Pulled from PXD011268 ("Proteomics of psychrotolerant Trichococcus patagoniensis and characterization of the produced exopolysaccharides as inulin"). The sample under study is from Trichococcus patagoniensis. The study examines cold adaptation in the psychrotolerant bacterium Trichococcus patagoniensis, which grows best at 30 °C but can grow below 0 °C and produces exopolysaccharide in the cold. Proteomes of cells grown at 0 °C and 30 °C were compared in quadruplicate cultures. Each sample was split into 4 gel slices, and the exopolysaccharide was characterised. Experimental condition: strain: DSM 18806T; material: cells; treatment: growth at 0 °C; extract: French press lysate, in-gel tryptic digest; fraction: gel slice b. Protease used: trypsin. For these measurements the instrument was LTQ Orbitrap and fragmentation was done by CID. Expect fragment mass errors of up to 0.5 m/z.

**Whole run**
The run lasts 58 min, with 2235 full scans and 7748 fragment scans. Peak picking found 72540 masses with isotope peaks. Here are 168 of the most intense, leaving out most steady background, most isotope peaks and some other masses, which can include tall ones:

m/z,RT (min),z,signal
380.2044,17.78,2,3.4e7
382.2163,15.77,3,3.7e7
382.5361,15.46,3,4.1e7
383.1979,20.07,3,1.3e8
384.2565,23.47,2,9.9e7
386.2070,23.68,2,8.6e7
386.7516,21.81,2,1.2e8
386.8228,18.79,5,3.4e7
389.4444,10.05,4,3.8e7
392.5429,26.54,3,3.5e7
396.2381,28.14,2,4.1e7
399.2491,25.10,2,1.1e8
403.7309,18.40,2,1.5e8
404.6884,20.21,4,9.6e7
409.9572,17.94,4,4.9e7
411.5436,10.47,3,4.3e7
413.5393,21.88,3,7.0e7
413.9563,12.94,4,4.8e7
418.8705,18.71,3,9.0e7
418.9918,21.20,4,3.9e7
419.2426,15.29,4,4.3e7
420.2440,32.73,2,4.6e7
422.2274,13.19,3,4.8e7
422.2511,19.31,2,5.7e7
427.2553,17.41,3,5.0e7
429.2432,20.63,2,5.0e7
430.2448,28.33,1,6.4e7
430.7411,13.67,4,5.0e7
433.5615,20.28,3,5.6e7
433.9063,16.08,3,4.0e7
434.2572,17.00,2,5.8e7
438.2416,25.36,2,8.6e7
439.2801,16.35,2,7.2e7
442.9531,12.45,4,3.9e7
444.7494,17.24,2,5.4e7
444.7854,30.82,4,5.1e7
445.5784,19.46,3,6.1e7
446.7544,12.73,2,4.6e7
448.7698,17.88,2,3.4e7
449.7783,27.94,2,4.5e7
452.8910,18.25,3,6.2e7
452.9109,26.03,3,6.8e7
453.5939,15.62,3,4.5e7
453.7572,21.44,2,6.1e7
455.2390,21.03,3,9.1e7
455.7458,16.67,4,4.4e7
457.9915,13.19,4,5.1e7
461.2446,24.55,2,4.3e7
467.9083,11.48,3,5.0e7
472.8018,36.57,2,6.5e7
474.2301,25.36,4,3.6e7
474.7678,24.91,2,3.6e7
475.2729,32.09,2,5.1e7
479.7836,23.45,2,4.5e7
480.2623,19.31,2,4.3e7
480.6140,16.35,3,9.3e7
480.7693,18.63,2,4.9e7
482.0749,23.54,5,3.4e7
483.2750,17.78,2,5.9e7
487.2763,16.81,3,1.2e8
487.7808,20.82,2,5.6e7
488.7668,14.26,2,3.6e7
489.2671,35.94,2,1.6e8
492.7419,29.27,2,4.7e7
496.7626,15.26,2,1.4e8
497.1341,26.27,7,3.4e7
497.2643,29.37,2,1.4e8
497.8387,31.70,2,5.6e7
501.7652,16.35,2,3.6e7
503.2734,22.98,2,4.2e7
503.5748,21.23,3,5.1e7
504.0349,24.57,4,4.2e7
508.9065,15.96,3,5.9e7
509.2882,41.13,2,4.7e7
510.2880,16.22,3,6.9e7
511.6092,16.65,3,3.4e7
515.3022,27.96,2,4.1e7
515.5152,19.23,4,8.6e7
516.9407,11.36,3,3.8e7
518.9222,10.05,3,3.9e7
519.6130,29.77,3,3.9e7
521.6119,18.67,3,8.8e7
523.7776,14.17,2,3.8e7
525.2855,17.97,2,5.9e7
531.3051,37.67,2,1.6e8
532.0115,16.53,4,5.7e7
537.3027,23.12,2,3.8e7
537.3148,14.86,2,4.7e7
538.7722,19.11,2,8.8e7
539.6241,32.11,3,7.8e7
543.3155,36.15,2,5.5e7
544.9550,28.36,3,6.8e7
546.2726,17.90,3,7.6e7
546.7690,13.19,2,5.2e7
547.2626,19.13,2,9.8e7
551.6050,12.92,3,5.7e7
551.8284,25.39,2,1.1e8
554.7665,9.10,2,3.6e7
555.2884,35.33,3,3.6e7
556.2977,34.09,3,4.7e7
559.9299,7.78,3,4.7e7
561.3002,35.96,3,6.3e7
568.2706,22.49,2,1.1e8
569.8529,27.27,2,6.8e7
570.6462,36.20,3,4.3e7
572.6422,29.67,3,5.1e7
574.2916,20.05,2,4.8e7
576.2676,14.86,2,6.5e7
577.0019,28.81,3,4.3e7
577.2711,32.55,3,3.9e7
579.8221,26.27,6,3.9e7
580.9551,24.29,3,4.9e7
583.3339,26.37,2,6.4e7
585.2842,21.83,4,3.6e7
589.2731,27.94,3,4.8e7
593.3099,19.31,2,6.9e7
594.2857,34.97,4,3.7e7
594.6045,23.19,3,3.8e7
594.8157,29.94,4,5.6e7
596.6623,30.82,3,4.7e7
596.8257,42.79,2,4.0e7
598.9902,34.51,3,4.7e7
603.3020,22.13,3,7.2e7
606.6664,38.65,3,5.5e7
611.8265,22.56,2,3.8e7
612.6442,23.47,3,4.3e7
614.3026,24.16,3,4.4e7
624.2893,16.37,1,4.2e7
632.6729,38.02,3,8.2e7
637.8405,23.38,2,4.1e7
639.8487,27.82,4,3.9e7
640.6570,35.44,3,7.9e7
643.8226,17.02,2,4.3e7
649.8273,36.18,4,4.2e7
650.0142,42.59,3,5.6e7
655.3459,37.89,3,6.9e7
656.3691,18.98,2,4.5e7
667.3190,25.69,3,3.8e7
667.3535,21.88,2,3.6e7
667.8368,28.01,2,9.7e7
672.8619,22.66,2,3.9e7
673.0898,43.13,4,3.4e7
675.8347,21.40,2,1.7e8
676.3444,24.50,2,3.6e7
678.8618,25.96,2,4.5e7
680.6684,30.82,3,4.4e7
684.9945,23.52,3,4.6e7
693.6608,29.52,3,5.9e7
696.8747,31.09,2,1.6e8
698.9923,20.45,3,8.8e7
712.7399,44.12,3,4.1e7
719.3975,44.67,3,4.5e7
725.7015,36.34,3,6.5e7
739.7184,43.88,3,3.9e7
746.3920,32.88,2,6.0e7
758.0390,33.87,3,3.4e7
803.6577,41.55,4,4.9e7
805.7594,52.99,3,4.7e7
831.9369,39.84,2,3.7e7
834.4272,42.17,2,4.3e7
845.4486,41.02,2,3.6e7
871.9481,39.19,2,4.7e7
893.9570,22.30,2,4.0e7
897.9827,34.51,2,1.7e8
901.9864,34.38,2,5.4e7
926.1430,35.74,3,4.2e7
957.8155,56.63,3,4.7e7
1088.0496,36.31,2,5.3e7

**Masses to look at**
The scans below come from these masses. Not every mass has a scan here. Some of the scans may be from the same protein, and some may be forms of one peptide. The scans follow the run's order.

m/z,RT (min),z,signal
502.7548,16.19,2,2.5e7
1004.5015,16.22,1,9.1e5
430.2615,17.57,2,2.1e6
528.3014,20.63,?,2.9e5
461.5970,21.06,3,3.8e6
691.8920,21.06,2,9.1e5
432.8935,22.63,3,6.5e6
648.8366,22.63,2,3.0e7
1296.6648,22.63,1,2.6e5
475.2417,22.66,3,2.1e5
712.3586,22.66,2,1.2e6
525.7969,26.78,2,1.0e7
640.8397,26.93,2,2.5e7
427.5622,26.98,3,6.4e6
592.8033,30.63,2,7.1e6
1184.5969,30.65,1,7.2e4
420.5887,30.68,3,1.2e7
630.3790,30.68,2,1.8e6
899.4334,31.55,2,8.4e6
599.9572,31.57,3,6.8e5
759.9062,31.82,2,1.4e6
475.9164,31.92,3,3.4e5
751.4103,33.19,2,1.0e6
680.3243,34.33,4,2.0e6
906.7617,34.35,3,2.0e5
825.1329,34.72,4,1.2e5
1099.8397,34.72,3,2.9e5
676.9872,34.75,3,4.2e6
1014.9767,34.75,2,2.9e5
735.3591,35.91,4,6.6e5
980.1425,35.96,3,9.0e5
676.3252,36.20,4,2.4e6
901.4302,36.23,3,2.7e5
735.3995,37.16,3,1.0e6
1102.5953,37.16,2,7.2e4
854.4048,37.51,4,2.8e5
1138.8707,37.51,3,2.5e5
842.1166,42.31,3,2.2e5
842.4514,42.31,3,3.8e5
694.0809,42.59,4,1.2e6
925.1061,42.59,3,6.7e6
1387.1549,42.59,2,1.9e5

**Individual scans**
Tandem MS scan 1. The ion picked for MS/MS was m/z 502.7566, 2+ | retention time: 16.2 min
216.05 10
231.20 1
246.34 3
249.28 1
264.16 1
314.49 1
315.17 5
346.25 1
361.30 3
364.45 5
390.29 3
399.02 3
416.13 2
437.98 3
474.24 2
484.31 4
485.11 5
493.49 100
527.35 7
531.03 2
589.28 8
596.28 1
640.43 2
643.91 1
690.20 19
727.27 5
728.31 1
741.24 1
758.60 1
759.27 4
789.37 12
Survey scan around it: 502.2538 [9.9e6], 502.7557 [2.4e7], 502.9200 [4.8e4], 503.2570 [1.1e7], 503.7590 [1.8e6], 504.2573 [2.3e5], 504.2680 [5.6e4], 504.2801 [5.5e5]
Assignments: 361.30 [y3] | 474.24 [y4] | 589.28 [y5] | 690.20 [y6] | 789.37 [y7] | 216.05 [b2] | 315.17 [b3] | 416.13 [b4] | 759.27 [b7] | 493.49 [precursor-H2O++]
Candidates, best first:
- TNVTDLDAR | 99%

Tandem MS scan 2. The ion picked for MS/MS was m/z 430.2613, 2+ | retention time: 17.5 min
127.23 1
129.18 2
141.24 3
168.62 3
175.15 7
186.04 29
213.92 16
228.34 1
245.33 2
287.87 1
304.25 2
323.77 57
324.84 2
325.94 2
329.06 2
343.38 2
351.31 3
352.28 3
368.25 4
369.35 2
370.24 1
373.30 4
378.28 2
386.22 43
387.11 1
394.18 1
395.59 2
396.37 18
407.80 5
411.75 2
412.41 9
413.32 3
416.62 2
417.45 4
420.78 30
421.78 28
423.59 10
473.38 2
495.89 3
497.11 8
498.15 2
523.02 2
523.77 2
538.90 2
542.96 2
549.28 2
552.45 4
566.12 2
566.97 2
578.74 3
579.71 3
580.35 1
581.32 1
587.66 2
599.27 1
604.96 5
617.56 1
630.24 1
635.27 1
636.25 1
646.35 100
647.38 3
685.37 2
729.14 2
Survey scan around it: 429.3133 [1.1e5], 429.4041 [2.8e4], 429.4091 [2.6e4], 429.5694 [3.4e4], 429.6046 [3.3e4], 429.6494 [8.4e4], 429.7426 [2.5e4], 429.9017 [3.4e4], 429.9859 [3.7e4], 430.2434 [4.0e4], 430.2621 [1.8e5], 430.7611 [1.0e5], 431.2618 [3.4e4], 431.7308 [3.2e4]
Assignments: 175.15 [y1] | 549.28 [y4] | 646.35 [y5] | 323.77 [y5++] | 373.30 [y6++] | 213.92 [b2] | 186.04 [a2] | 420.78 [precursor-H2O++] | 647.38 [y5 iso1]
Candidates, best first:
- NVPFKVR | 25%

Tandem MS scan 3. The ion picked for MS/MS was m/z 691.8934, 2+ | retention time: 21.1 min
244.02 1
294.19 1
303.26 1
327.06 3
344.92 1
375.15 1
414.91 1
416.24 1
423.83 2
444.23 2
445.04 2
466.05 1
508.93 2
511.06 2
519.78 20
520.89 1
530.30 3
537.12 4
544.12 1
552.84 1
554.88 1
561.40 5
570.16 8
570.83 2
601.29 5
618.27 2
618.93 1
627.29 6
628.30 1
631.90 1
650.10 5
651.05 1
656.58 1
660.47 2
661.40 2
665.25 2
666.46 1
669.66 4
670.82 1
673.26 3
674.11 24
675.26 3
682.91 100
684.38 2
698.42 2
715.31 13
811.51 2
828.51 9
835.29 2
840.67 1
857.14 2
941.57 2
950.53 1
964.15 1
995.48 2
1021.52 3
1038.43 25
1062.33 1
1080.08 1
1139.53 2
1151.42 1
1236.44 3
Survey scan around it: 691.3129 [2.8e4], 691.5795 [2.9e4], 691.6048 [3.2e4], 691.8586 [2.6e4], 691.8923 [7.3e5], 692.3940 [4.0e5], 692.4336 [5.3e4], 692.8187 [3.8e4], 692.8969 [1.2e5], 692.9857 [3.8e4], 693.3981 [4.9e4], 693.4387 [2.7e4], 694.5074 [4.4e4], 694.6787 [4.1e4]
Assignments: 530.30 [y4] | 601.29 [y5] | 715.31 [y6] | 828.51 [y7] | 1038.43 [y9] | 519.78 [y9++] | 570.16 [y10++] | 627.29 [y11++] | 1236.44 [b11] | 698.42 [y6-NH3] | 811.51 [y7-NH3] | 1021.52 [y9-NH3] | 561.40 [y10-H2O++] | 327.06 [b3-H2O] | 537.12 [b5-H2O] | 650.10 [b6-H2O] | 682.91 [precursor-H2O++] | 651.05 [b6-H2O iso1]
Candidates, best first:
- ENTPLLNANIRK | 99%

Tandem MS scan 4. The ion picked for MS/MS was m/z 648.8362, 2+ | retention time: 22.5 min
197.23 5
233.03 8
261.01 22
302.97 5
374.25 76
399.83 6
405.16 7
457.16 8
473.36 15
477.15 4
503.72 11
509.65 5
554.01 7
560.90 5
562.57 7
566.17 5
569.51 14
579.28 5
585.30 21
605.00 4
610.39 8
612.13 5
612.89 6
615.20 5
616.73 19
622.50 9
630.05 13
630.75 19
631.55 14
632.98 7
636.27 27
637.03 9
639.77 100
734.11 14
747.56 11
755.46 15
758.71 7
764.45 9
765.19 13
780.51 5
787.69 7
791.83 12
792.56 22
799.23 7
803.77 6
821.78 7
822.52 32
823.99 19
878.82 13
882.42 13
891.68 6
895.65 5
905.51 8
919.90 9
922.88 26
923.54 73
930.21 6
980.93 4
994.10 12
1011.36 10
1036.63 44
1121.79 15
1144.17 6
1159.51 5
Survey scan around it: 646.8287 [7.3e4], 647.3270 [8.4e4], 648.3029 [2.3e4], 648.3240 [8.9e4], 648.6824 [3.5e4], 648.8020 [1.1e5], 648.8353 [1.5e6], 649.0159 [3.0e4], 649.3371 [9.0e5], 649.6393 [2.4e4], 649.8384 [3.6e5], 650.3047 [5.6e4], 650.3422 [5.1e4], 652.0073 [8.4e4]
Assignments: 473.36 [y4] | 636.27 [y5] | 765.19 [y6] | 822.52 [y7] | 923.54 [y8] | 1036.63 [y9] | 261.01 [b2] | 457.16 [b4-H2O] | 233.03 [a2] | 374.25 [y3 or b3] | 639.77 [precursor-H2O++]
Candidates, best first:
- M(ox)ILTGEYVAQR | 99%

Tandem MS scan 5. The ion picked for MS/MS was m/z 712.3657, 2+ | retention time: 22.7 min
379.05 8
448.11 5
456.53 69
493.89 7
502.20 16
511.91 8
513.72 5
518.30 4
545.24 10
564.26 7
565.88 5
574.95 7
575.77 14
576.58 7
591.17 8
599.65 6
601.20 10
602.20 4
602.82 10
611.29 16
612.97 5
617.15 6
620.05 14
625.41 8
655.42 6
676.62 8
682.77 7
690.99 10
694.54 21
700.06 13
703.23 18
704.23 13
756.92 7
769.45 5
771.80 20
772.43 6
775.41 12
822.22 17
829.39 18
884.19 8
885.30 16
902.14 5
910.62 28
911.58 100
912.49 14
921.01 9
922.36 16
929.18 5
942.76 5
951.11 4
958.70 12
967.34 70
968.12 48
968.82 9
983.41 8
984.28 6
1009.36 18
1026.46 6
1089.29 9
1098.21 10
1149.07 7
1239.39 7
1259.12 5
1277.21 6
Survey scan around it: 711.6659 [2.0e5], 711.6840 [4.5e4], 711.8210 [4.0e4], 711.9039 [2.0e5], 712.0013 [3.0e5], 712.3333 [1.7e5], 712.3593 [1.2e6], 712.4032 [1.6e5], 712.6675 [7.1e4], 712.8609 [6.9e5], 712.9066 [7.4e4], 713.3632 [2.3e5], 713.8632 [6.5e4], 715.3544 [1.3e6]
Assignments: 617.15 [y5] | 704.23 [y6] | 775.41 [y7] | 1009.36 [y9] | 611.29 [y11-H2O++] | 502.20 [b5 or y4] | 922.36 [y8 or b9] | 703.23 [precursor-H2O++]
Candidates, best first:
- AITESFASDNIQK | 90%

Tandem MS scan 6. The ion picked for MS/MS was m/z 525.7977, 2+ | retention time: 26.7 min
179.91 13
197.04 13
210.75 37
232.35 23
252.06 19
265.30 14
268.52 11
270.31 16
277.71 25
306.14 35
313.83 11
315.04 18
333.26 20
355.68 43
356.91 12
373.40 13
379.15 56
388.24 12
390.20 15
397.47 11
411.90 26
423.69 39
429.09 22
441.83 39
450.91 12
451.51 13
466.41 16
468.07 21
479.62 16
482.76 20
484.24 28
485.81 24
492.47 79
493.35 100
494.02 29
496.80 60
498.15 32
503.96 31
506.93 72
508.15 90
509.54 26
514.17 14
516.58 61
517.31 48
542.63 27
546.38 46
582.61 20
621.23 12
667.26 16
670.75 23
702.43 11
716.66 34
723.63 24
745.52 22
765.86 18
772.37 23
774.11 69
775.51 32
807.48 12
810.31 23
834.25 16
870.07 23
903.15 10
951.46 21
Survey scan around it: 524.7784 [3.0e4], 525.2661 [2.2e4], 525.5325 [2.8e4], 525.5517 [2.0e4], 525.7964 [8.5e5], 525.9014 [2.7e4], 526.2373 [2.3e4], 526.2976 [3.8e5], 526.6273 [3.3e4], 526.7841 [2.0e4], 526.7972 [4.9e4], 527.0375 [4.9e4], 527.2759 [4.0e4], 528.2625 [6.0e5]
Assignments: none made
Candidates, best first: not identified

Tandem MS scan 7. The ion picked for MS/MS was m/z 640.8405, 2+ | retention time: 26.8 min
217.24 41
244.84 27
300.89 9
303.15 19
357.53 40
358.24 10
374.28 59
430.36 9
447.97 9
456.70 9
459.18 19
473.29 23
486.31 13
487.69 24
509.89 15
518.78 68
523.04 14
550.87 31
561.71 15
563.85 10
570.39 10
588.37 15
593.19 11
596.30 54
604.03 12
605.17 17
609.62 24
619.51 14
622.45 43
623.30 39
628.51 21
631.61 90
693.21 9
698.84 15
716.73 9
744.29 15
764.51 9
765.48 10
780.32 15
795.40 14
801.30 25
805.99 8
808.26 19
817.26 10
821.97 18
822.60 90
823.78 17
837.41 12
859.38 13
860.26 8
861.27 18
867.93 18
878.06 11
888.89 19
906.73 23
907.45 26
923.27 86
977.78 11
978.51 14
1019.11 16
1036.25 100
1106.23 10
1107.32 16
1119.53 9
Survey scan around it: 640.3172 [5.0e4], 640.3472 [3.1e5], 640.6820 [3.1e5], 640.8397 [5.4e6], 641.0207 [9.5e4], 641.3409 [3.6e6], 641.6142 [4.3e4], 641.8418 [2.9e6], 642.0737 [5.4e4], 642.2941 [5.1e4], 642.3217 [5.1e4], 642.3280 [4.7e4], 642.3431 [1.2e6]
Compared with scan 4, this peptide measures about 15.99 Da lighter. Shared peaks include that scan's y4, y6, y7, y8 and y9.
Assignments: 303.15 [y2] | 374.28 [y3] | 473.29 [y4] | 765.48 [y6] | 822.60 [y7] | 923.27 [y8] | 1036.25 [y9] | 518.78 [y9++] | 358.24 [b3] | 459.18 [b4] | 808.26 [b7] | 907.45 [b8] | 978.51 [b9] | 217.24 [a2] | 631.61 [precursor-H2O++] | 823.78 [y7 iso1]
Candidates, best first:
- MILTGEYVAQR | 99%

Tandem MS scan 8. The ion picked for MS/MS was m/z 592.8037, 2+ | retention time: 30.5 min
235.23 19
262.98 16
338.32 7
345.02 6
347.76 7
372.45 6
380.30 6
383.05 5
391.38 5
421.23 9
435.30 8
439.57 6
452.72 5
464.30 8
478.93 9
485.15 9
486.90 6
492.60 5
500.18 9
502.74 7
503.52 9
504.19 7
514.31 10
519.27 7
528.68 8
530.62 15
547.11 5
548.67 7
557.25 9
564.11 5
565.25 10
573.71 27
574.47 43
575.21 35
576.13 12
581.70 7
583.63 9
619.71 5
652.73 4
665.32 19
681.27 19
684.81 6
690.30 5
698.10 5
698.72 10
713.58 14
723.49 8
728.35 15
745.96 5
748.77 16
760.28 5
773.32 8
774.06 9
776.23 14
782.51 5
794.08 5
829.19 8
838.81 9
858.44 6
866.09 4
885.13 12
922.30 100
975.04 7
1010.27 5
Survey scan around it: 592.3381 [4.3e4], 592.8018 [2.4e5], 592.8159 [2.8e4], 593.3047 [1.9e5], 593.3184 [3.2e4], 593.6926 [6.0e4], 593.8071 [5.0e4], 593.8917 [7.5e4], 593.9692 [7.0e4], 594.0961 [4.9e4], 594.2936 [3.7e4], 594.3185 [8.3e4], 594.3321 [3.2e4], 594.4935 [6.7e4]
Assignments: 681.27 [y5] | 922.30 [y8] | 262.98 [b2] | 504.19 [b5] | 1010.27 [b9] | 776.23 [y6-H2O] | 829.19 [b8-H2O] | 583.63 [precursor-H2O++]
Candidates, best first:
- YVAGLDDIYR | 98%

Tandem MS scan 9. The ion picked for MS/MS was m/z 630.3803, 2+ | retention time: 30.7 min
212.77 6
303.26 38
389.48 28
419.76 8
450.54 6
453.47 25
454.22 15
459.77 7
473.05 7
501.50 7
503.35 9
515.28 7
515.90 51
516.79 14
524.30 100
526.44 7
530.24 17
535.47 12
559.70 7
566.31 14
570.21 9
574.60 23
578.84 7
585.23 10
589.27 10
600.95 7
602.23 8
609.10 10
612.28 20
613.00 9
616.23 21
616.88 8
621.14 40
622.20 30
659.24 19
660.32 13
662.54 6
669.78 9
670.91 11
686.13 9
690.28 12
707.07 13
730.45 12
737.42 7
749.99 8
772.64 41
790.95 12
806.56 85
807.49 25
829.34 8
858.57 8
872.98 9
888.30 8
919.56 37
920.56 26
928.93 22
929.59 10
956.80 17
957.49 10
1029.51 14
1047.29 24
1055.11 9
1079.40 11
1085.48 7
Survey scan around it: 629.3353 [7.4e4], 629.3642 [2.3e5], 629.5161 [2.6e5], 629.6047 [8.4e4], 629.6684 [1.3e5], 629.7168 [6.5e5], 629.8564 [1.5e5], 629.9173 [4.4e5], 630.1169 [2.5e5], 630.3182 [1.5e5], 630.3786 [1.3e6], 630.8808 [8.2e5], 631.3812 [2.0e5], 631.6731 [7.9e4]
Assignments: 303.26 [y2] | 530.24 [y4] | 659.24 [y5] | 806.56 [y6] | 919.56 [y7] | 1047.29 [y8] | 524.30 [y8++] | 454.22 [b4] | 730.45 [b6] | 957.49 [b8] | 1085.48 [b9] | 1029.51 [y8-H2O] | 515.28 [y8-H2O++] | 621.14 [precursor-H2O++] | 807.49 [y6 iso1] | 920.56 [y7 iso1]
Candidates, best first:
- LVQIFENIKR | 99%

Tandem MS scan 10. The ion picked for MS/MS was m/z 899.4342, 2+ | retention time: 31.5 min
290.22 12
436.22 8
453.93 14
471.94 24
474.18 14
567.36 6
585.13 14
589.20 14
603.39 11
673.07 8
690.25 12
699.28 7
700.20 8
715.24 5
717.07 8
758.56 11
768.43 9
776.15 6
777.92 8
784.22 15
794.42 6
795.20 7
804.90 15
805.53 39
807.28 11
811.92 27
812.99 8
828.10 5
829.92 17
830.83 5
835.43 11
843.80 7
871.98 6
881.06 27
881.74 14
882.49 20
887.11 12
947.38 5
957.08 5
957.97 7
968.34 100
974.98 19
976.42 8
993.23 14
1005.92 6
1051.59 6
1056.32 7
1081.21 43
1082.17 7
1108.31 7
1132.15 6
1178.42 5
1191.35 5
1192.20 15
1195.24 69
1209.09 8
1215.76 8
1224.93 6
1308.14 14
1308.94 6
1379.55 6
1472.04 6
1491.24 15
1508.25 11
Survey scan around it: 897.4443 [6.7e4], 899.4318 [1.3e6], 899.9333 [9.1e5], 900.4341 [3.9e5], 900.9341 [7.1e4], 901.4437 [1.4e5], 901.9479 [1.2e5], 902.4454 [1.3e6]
Assignments: 474.18 [y4] | 589.20 [y5] | 690.25 [y6] | 805.53 [y7] | 968.34 [y8] | 1081.21 [y9] | 1195.24 [y10] | 1379.55 [y12] | 784.22 [y14++] | 603.39 [b6] | 717.07 [b7] | 993.23 [b9] | 1108.31 [b10] | 1178.42 [y10-NH3] | 471.94 [b5-H2O] | 585.13 [b6-H2O] | 699.28 [b7-H2O] | 700.20 [b7-NH3] | 976.42 [b9-NH3] | 1191.35 [b11-H2O] | 290.22 [y2 or a3] | 1082.17 [y9 iso1]
Candidates, best first:
- ETSTALNLYDTDAIDR | 99%

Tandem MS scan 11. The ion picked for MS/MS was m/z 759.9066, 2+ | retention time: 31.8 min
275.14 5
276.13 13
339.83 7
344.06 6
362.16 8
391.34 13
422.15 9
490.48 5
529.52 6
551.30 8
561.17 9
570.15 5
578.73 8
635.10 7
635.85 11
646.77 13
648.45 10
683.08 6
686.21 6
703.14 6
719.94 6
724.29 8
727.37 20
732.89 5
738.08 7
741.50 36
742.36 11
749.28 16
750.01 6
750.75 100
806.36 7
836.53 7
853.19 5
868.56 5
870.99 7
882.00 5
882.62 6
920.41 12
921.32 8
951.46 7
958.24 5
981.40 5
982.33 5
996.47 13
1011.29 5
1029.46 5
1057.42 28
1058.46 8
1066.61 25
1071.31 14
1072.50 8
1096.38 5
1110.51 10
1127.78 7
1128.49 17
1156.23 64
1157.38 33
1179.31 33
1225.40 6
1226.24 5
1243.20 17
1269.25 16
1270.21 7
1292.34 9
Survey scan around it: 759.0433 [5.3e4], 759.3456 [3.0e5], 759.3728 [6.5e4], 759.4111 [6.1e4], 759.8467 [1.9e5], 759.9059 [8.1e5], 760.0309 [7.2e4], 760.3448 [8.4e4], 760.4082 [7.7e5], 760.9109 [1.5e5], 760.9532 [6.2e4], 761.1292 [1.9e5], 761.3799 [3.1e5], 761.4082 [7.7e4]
Assignments: 276.13 [y2] | 391.34 [y3] | 561.17 [y5] | 648.45 [y6] | 749.28 [y7] | 951.46 [y9] | 1066.61 [y10] | 1179.31 [y11] | 1292.34 [y12] | 646.77 [y12++] | 958.24 [b9] | 1029.46 [b10] | 1128.49 [b11] | 1011.29 [b10-H2O] | 1110.51 [b11-H2O] | 1225.40 [b12-H2O] | 750.75 [precursor-H2O++] | 1226.24 [b12-H2O iso1]
Candidates, best first:
- ILILDDSTSAVDTR | 99%

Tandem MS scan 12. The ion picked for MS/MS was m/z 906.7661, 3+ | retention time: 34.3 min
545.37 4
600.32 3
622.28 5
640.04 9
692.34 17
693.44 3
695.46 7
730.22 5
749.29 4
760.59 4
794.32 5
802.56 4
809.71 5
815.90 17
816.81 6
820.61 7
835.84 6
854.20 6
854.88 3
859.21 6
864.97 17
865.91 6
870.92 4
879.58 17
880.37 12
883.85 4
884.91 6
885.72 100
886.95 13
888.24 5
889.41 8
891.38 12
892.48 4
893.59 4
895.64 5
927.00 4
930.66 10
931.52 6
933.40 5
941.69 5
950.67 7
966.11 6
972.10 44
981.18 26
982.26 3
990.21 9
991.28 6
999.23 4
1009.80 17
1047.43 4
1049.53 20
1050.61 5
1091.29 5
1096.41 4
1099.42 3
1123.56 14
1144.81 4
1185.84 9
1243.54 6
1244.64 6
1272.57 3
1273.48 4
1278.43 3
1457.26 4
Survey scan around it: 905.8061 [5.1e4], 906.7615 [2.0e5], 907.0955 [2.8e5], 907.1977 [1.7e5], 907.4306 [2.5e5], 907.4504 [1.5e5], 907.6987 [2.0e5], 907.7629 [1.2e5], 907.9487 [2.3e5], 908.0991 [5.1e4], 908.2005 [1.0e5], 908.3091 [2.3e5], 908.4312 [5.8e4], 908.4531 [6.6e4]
Assignments: 545.37 [y4] | 692.34 [y5] | 933.40 [y7] | 1096.41 [y8] | 1243.54 [y9] | 864.97 [y14++] | 930.66 [y15++] | 981.18 [y16++] | 1049.53 [y17++] | 815.90 [y20+++] | 859.21 [b8] | 990.21 [b9] | 972.10 [y16-H2O++] | 693.44 [y5 iso1] | 991.28 [b9 iso1] | 1244.64 [y9 iso1]
Candidates, best first:
- TGDAEM(ox)HTMPTSTVFYLKFNQQR | 99%

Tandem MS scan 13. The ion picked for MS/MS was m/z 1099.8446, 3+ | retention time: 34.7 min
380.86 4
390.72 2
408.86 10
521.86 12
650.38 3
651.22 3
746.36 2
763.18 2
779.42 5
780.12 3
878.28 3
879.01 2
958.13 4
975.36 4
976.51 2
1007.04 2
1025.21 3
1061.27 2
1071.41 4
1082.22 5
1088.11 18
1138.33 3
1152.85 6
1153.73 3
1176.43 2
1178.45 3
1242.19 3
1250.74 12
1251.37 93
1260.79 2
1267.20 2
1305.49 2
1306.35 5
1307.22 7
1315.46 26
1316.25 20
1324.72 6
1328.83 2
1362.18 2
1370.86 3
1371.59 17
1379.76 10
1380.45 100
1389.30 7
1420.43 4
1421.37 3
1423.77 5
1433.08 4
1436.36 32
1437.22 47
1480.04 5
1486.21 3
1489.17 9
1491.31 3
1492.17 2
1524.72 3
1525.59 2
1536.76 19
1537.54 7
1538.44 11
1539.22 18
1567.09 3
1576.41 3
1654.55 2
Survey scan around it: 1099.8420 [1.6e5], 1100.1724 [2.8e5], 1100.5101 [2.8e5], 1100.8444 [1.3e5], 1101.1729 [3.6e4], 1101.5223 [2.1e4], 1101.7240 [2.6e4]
Assignments: 1176.43 [y10] | 1305.49 [y11] | 1420.43 [y12] | 746.36 [y13++] | 1654.55 [y14] | 1007.04 [y17++] | 1071.41 [y18++] | 1251.37 [y21++] | 1315.46 [y22++] | 1380.45 [y23++] | 1436.36 [y24++] | 1486.21 [y25++] | 1536.76 [y26++] | 650.38 [b6-H2O] | 779.42 [b7-H2O] | 1524.72 [b13-H2O] | 1489.17 [b25-H2O++] | 1421.37 [y12 iso1] | 1525.59 [b13-H2O iso1]
Candidates, best first:
- QPTVIEEPVYEQETYADEDHYEESLVGK | 99%

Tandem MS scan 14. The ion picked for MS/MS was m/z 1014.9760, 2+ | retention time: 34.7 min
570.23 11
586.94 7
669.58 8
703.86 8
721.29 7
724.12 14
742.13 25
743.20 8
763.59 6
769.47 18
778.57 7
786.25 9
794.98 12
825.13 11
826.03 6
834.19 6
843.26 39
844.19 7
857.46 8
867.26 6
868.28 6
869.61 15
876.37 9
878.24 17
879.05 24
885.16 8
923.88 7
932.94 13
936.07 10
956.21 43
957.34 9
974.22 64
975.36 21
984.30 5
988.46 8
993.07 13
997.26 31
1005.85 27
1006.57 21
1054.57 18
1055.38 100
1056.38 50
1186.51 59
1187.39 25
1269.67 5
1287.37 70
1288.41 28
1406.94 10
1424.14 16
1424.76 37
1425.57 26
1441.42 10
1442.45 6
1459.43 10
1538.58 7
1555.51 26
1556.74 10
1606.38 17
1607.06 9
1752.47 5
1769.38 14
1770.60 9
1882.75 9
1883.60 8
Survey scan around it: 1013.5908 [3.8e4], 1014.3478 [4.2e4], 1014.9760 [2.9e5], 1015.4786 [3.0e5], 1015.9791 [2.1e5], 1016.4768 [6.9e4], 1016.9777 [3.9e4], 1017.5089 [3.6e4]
Assignments: 570.23 [y4] | 857.46 [y7] | 1055.38 [y9] | 1186.51 [y10] | 1287.37 [y11] | 1424.76 [y12] | 1555.51 [y13] | 778.57 [y13++] | 878.24 [y15++] | 936.07 [y16++] | 742.13 [b7] | 843.26 [b8] | 974.22 [b9] | 1459.43 [b14] | 1606.38 [b15] | 1769.38 [b16] | 1882.75 [b17] | 1269.67 [y11-H2O] | 703.86 [y12-H2O++] | 1538.58 [y13-NH3] | 769.47 [y13-H2O++] | 586.94 [b6-H2O] | 724.12 [b7-H2O] | 825.13 [b8-H2O] | 956.21 [b9-H2O] | 1441.42 [b14-H2O] | 1752.47 [b16-NH3] | 1005.85 [precursor-H2O++] | 743.20 [b7 iso1] | 826.03 [b8-H2O iso1] | 844.19 [b8 iso1] | 957.34 [b9-H2O iso1] | 975.36 [b9 iso1] | 1056.38 [y9 iso1] | 1187.39 [y10 iso1] | 1288.41 [y11 iso1] | 1425.57 [y12 iso1] | 1442.45 [b14-H2O iso1] | 1883.60 [b17 iso1]
Candidates, best first:
- TGDAEMHTMPTSTVFYLK | 99%

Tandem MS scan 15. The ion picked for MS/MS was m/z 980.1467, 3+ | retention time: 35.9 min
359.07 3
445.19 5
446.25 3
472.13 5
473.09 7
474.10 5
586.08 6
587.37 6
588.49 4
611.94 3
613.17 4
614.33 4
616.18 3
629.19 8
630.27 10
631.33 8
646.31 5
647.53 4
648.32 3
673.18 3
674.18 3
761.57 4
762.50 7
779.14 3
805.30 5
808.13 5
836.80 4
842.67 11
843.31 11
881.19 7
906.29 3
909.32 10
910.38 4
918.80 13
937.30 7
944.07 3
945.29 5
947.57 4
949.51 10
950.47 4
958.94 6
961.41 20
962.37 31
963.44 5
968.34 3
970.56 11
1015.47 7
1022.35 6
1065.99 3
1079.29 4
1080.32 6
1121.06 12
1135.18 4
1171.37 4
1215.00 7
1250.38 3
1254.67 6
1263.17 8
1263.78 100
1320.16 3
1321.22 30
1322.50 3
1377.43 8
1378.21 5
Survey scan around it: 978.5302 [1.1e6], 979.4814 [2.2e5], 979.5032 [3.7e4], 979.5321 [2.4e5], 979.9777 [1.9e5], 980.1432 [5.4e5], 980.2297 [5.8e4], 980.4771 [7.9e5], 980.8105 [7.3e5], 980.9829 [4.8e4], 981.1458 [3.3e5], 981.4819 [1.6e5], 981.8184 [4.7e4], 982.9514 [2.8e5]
Assignments: 909.32 [y8] | 970.56 [y17++] | 1121.06 [y20++] | 1263.78 [y23++] | 1321.22 [y24++] | 918.80 [y25+++] | 958.94 [b18++] | 1015.47 [b19++] | 1065.99 [b20++] | 961.41 [y17-H2O++] | 910.38 [y8 iso1]
Candidates, best first:
- LALDPSTGEDYRAQNGDLLTFNAEEAK | 90%

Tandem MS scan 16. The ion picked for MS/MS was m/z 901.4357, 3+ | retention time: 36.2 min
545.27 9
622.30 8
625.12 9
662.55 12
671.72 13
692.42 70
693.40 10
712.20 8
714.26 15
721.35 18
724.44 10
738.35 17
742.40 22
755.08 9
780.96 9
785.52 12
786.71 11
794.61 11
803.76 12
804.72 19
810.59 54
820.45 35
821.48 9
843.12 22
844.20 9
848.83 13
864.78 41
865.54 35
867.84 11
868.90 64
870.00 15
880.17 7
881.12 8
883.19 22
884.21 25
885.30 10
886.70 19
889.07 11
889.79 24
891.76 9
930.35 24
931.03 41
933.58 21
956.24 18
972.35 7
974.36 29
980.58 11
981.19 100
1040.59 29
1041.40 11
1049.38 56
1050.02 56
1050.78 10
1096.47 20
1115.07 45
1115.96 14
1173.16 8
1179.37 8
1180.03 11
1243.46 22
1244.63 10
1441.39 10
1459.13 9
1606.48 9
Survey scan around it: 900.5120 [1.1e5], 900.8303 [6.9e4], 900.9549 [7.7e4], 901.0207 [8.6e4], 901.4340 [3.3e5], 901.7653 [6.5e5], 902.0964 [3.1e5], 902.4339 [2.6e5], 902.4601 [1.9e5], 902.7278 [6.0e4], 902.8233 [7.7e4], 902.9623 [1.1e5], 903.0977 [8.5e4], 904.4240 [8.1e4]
Against scan 12, the neutral mass is about 15.99 Da lighter. The peaks in common include scan 12's y5, y7, y8, y9, y14++, y15++, y16++ and y17++. Shifted by that mass, divided by the ion's charge: scan 12's b9 to 974.36, y20+++ to 810.59.
Assignments: 545.27 [y4] | 692.42 [y5] | 820.45 [y6] | 933.58 [y7] | 1096.47 [y8] | 1243.46 [y9] | 864.78 [y14++] | 930.35 [y15++] | 981.19 [y16++] | 1050.02 [y17++] | 1115.07 [y18++] | 1180.03 [y19++] | 810.59 [y20+++] | 867.84 [y22+++] | 742.40 [b7] | 974.36 [b9] | 803.76 [b15++] | 721.35 [b14-H2O++] | 693.40 [y5 iso1] | 821.48 [y6 iso1] | 1244.63 [y9 iso1]
Candidates, best first:
- TGDAEMHTMPTSTVFYLKFNQQR | 99%

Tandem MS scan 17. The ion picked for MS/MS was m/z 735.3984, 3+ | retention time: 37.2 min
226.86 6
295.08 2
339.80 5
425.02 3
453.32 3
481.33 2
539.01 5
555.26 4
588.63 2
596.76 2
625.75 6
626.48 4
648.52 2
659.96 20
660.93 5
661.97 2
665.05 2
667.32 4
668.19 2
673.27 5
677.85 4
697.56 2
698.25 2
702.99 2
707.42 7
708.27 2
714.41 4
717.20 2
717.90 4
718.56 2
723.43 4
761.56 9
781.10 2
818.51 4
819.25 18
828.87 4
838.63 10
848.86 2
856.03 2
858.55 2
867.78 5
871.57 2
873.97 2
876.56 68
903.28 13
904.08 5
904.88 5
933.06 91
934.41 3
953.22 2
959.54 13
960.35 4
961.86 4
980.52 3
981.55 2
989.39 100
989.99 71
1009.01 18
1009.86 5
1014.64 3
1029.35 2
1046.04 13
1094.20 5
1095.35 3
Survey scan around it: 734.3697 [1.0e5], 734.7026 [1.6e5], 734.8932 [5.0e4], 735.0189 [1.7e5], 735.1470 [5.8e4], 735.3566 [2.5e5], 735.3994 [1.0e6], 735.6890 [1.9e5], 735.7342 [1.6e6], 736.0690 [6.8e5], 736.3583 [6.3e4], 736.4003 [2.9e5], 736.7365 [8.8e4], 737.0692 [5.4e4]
Assignments: 667.32 [y12++] | 717.90 [y13++] | 761.56 [y14++] | 819.25 [y15++] | 876.56 [y16++] | 933.06 [y17++] | 989.39 [y18++] | 659.96 [y18+++] | 1046.04 [y19++] | 453.32 [b4] | 871.57 [b8]
Candidates, best first:
- ILILDDSTSAVDTRTDSLIR | 99%

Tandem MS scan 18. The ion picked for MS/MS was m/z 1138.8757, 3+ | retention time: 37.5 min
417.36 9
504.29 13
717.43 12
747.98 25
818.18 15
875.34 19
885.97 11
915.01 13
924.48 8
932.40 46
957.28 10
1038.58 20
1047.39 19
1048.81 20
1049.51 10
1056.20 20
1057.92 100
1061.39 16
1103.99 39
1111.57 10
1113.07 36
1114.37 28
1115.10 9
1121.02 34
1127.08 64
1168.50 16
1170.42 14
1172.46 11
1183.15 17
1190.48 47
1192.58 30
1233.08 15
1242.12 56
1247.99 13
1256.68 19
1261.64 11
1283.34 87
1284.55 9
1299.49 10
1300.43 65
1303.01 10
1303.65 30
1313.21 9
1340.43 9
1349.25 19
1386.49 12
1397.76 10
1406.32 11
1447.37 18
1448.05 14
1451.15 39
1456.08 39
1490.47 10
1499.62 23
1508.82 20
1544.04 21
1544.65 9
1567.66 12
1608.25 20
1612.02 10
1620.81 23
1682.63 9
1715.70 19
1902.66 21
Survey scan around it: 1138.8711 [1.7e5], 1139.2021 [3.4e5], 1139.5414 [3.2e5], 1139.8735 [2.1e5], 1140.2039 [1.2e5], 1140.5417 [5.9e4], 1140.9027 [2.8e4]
Assignments: 417.36 [y4] | 504.29 [y5] | 717.43 [y7] | 818.18 [y8] | 875.34 [y9] | 932.40 [y10] | 1061.39 [y11] | 1190.48 [y12] | 1303.65 [y13] | 1567.66 [y15] | 1682.63 [y16] | 1902.66 [y18] | 1057.92 [y20++] | 1114.37 [y21++] | 1192.58 [y22++] | 1256.68 [y23++] | 1313.21 [y24++] | 1386.49 [y25++] | 1451.15 [y26++] | 1508.82 [y27++] | 1544.04 [y28++] | 1608.25 [y29++] | 1300.43 [b11] | 924.48 [b16++] | 1113.07 [b19++] | 1242.12 [b21++] | 1299.49 [b23++] | 1456.08 [b26++] | 1620.81 [b30++] | 1172.46 [y12-H2O] | 1170.42 [b10-NH3] | 1047.39 [b18-H2O++] | 1103.99 [b19-H2O++] | 1168.50 [b20-H2O++] | 1233.08 [b21-H2O++] | 1261.64 [b22-H2O++] | 1447.37 [b26-H2O++] | 1397.76 [b12 or b25-H2O++] | 1499.62 [b27++ or y27-H2O++]
Candidates, best first:
- QAQADEFIQRLPDGYDTYIEEGGTNVSGGQR | 99%

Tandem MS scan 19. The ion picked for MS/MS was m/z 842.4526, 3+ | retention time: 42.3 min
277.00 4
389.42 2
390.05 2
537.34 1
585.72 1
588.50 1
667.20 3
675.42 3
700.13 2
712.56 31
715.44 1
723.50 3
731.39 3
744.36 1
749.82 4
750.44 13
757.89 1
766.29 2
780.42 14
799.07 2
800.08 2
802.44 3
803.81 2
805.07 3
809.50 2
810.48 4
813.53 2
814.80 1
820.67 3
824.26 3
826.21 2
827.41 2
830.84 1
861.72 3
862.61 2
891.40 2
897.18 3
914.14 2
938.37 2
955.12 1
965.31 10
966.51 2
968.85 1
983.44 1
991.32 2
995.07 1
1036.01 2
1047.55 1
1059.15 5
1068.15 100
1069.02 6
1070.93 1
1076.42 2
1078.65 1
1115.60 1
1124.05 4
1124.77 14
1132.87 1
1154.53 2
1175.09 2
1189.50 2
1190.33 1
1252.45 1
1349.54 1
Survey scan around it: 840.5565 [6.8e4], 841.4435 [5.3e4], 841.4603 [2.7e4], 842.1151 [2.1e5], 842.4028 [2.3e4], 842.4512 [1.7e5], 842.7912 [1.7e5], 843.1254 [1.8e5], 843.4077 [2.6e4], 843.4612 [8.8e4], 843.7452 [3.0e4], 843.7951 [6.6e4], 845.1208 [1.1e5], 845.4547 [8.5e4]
Assignments: 731.39 [y7] | 802.44 [y8] | 965.31 [y9] | 723.50 [y13++] | 1068.15 [y19++] | 712.56 [y19+++] | 1124.77 [y20++] | 750.44 [y20+++] | 277.00 [b2] | 675.42 [b11++] | 780.42 [b13++] | 861.72 [b14++] | 1189.50 [b21++] | 1059.15 [y19-H2O++] | 1124.05 [b20-H2O++] | 966.51 [y9 iso1]
Candidates, best first:
- LYIPEQM(ox)GMRNPIYATSIGLIK at M+1 | 70%
- LYIPEQMGM(ox)RNPIYATSIGLIK at M+1 | 30%
These differ only in where the modification sits.

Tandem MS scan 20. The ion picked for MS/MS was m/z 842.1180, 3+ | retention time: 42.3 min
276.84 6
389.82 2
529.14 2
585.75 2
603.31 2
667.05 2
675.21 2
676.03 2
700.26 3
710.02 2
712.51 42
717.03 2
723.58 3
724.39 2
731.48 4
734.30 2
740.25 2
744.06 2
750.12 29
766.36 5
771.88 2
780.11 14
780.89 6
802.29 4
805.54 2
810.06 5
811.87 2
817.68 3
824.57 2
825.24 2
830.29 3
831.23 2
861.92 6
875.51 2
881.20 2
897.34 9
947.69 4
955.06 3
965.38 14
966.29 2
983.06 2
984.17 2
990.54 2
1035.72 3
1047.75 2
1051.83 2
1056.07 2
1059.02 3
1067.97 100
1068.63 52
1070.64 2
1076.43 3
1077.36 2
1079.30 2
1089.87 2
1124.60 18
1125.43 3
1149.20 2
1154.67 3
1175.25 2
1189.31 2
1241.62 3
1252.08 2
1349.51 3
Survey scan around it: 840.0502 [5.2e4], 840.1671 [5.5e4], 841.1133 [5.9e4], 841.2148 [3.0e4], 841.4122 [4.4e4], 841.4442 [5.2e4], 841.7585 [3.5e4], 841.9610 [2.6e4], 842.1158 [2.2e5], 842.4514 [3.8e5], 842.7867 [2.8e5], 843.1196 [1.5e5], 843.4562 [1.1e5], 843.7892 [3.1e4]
Assignments: 731.48 [y7] | 802.29 [y8] | 965.38 [y9] | 955.06 [y17++] | 1067.97 [y19++] | 712.51 [y19+++] | 1124.60 [y20++] | 750.12 [y20+++] | 276.84 [b2] | 1079.30 [b9] | 1349.51 [b11] | 780.11 [b13++] | 861.92 [b14++] | 897.34 [b15++] | 1076.43 [b19++] | 1059.02 [y19-H2O++] | 966.29 [y9 iso1]
Candidates, best first:
- LYIPEQMGM(ox)RNPIYATSIGLIK | 70%
- LYIPEQM(ox)GMRNPIYATSIGLIK | 30%
These differ only in where the modification sits.

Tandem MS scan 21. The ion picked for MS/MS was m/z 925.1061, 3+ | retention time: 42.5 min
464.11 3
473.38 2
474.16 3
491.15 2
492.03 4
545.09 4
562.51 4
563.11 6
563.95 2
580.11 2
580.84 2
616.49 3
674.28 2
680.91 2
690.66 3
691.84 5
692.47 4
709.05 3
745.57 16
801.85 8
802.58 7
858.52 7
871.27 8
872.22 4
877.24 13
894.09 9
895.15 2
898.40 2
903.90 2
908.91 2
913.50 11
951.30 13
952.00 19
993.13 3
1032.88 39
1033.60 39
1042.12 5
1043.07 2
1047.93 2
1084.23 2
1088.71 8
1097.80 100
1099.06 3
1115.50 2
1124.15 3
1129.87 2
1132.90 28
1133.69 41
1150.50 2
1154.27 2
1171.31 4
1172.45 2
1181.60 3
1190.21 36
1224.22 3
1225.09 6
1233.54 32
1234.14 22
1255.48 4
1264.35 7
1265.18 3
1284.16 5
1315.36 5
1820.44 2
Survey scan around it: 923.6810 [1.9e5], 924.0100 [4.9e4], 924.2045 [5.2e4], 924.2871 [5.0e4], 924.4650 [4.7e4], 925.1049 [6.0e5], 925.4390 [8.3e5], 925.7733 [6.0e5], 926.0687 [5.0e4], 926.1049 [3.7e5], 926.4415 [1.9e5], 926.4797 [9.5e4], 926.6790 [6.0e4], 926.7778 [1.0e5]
Assignments: 474.16 [y4] | 580.84 [y10++] | 616.49 [y11++] | 680.91 [y12++] | 745.57 [y13++] | 801.85 [y14++] | 858.52 [y15++] | 894.09 [y16++] | 951.30 [y17++] | 1032.88 [y18++] | 1097.80 [y19++] | 1132.90 [y20++] | 1190.21 [y21++] | 1233.54 [y22++] | 1315.36 [y23++] | 580.11 [b6] | 1171.31 [b11] | 993.13 [b18++] | 1150.50 [b21++] | 1088.71 [y19-H2O++] | 1124.15 [y20-H2O++] | 871.27 [y23-H2O+++] | 491.15 [b5-H2O] | 563.11 [b6-NH3] | 877.24 [y23+++ or b16-NH3++] | 563.95 [b6-NH3 iso1] | 1172.45 [b11 iso1]
Candidates, best first:
- SGYSNAEYDALIEEARTNVTDLDAR | 99%

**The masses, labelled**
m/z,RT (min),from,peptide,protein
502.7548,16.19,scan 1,TNVTDLDAR,Oligopeptide transport system substrate-binding protein (A0A2T5IKW5)
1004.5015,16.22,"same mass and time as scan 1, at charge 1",TNVTDLDAR,Oligopeptide transport system substrate-binding protein (A0A2T5IKW5)
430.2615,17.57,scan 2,NVPFKVR (only a guess),"Oligopeptide transport system substrate-binding protein (A0A2T5IKW5), if the peptide is right"
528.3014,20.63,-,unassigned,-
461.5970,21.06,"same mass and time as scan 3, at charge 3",ENTPLLNANIRK,Oligopeptide transport system substrate-binding protein (A0A2T5IKW5)
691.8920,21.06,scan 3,ENTPLLNANIRK,Oligopeptide transport system substrate-binding protein (A0A2T5IKW5)
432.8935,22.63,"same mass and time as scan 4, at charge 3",M(ox)ILTGEYVAQR,Oligopeptide transport system substrate-binding protein (A0A2T5IKW5)
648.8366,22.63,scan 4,M(ox)ILTGEYVAQR,Oligopeptide transport system substrate-binding protein (A0A2T5IKW5)
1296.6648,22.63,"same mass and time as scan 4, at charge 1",M(ox)ILTGEYVAQR,Oligopeptide transport system substrate-binding protein (A0A2T5IKW5)
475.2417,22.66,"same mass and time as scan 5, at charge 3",AITESFASDNIQK,Homoserine dehydrogenase (A0A2T5IR10)
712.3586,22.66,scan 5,AITESFASDNIQK,Homoserine dehydrogenase (A0A2T5IR10)
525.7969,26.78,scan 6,unassigned,-
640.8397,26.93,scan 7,MILTGEYVAQR,Oligopeptide transport system substrate-binding protein (A0A2T5IKW5)
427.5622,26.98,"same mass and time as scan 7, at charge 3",MILTGEYVAQR,Oligopeptide transport system substrate-binding protein (A0A2T5IKW5)
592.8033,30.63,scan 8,YVAGLDDIYR,ftsA
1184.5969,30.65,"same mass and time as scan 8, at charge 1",YVAGLDDIYR,ftsA
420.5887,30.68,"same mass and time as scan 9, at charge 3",LVQIFENIKR,ftsA
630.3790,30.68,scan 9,LVQIFENIKR,ftsA
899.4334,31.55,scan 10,ETSTALNLYDTDAIDR,Oligopeptide transport system substrate-binding protein (A0A2T5IKW5)
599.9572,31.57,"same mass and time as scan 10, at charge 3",ETSTALNLYDTDAIDR,Oligopeptide transport system substrate-binding protein (A0A2T5IKW5)
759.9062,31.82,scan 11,ILILDDSTSAVDTR,ATP-binding cassette subfamily B protein (A0A2T5IPT7)
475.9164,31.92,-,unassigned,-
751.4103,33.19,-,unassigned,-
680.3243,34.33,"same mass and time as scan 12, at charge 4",TGDAEM(ox)HTMPTSTVFYLKFNQQR,Oligopeptide transport system substrate-binding protein (A0A2T5IKW5)
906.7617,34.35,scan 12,TGDAEM(ox)HTMPTSTVFYLKFNQQR,Oligopeptide transport system substrate-binding protein (A0A2T5IKW5)
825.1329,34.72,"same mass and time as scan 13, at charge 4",QPTVIEEPVYEQETYADEDHYEESLVGK,ftsA
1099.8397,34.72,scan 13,QPTVIEEPVYEQETYADEDHYEESLVGK,ftsA
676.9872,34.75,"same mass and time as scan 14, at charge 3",TGDAEMHTMPTSTVFYLK,Oligopeptide transport system substrate-binding protein (A0A2T5IKW5)
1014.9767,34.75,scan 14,TGDAEMHTMPTSTVFYLK,Oligopeptide transport system substrate-binding protein (A0A2T5IKW5)
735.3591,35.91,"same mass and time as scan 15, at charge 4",LALDPSTGEDYRAQNGDLLTFNAEEAK,Oligopeptide transport system substrate-binding protein (A0A2T5IKW5)
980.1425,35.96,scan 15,LALDPSTGEDYRAQNGDLLTFNAEEAK,Oligopeptide transport system substrate-binding protein (A0A2T5IKW5)
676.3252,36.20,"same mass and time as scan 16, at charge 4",TGDAEMHTMPTSTVFYLKFNQQR,Oligopeptide transport system substrate-binding protein (A0A2T5IKW5)
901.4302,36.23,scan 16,TGDAEMHTMPTSTVFYLKFNQQR,Oligopeptide transport system substrate-binding protein (A0A2T5IKW5)
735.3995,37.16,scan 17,ILILDDSTSAVDTRTDSLIR,ATP-binding cassette subfamily B protein (A0A2T5IPT7)
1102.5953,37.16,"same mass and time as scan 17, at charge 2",ILILDDSTSAVDTRTDSLIR,ATP-binding cassette subfamily B protein (A0A2T5IPT7)
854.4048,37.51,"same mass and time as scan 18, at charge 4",QAQADEFIQRLPDGYDTYIEEGGTNVSGGQR,ATP-binding cassette subfamily B protein (A0A2T5IPT7)
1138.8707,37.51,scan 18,QAQADEFIQRLPDGYDTYIEEGGTNVSGGQR,ATP-binding cassette subfamily B protein (A0A2T5IPT7)
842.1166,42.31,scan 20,LYIPEQMGM(ox)RNPIYATSIGLIK (site uncertain),ftsA
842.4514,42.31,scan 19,LYIPEQM(ox)GMRNPIYATSIGLIK at M+1 (site uncertain),ftsA
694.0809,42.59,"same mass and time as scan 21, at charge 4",SGYSNAEYDALIEEARTNVTDLDAR,Oligopeptide transport system substrate-binding protein (A0A2T5IKW5)
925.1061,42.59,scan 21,SGYSNAEYDALIEEARTNVTDLDAR,Oligopeptide transport system substrate-binding protein (A0A2T5IKW5)
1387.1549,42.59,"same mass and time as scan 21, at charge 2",SGYSNAEYDALIEEARTNVTDLDAR,Oligopeptide transport system substrate-binding protein (A0A2T5IKW5)

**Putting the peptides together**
- Scans 1, 3, 4, 7, 10, 12, 14, 15, 16 and 21: 8 peptides of Oligopeptide transport system substrate-binding protein (C8U37_10833, A0A2T5IKW5). These scans cover residues 261-322, 353-379 and 475-499 of its 558 residues. Scan 2 may belong here too.
- Scans 8, 9, 13, 19 and 20: 4 peptides of Cell division protein FtsA (ftsA, A0A2T5IR26). These scans cover residues 314-323, 363-394 and 416-443 of its 453 residues.
- Scans 11, 17 and 18: 3 peptides of ATP-binding cassette subfamily B protein (C8U37_103189, A0A2T5IPT7). These scans cover residues 446-476 and 491-510 of its 579 residues.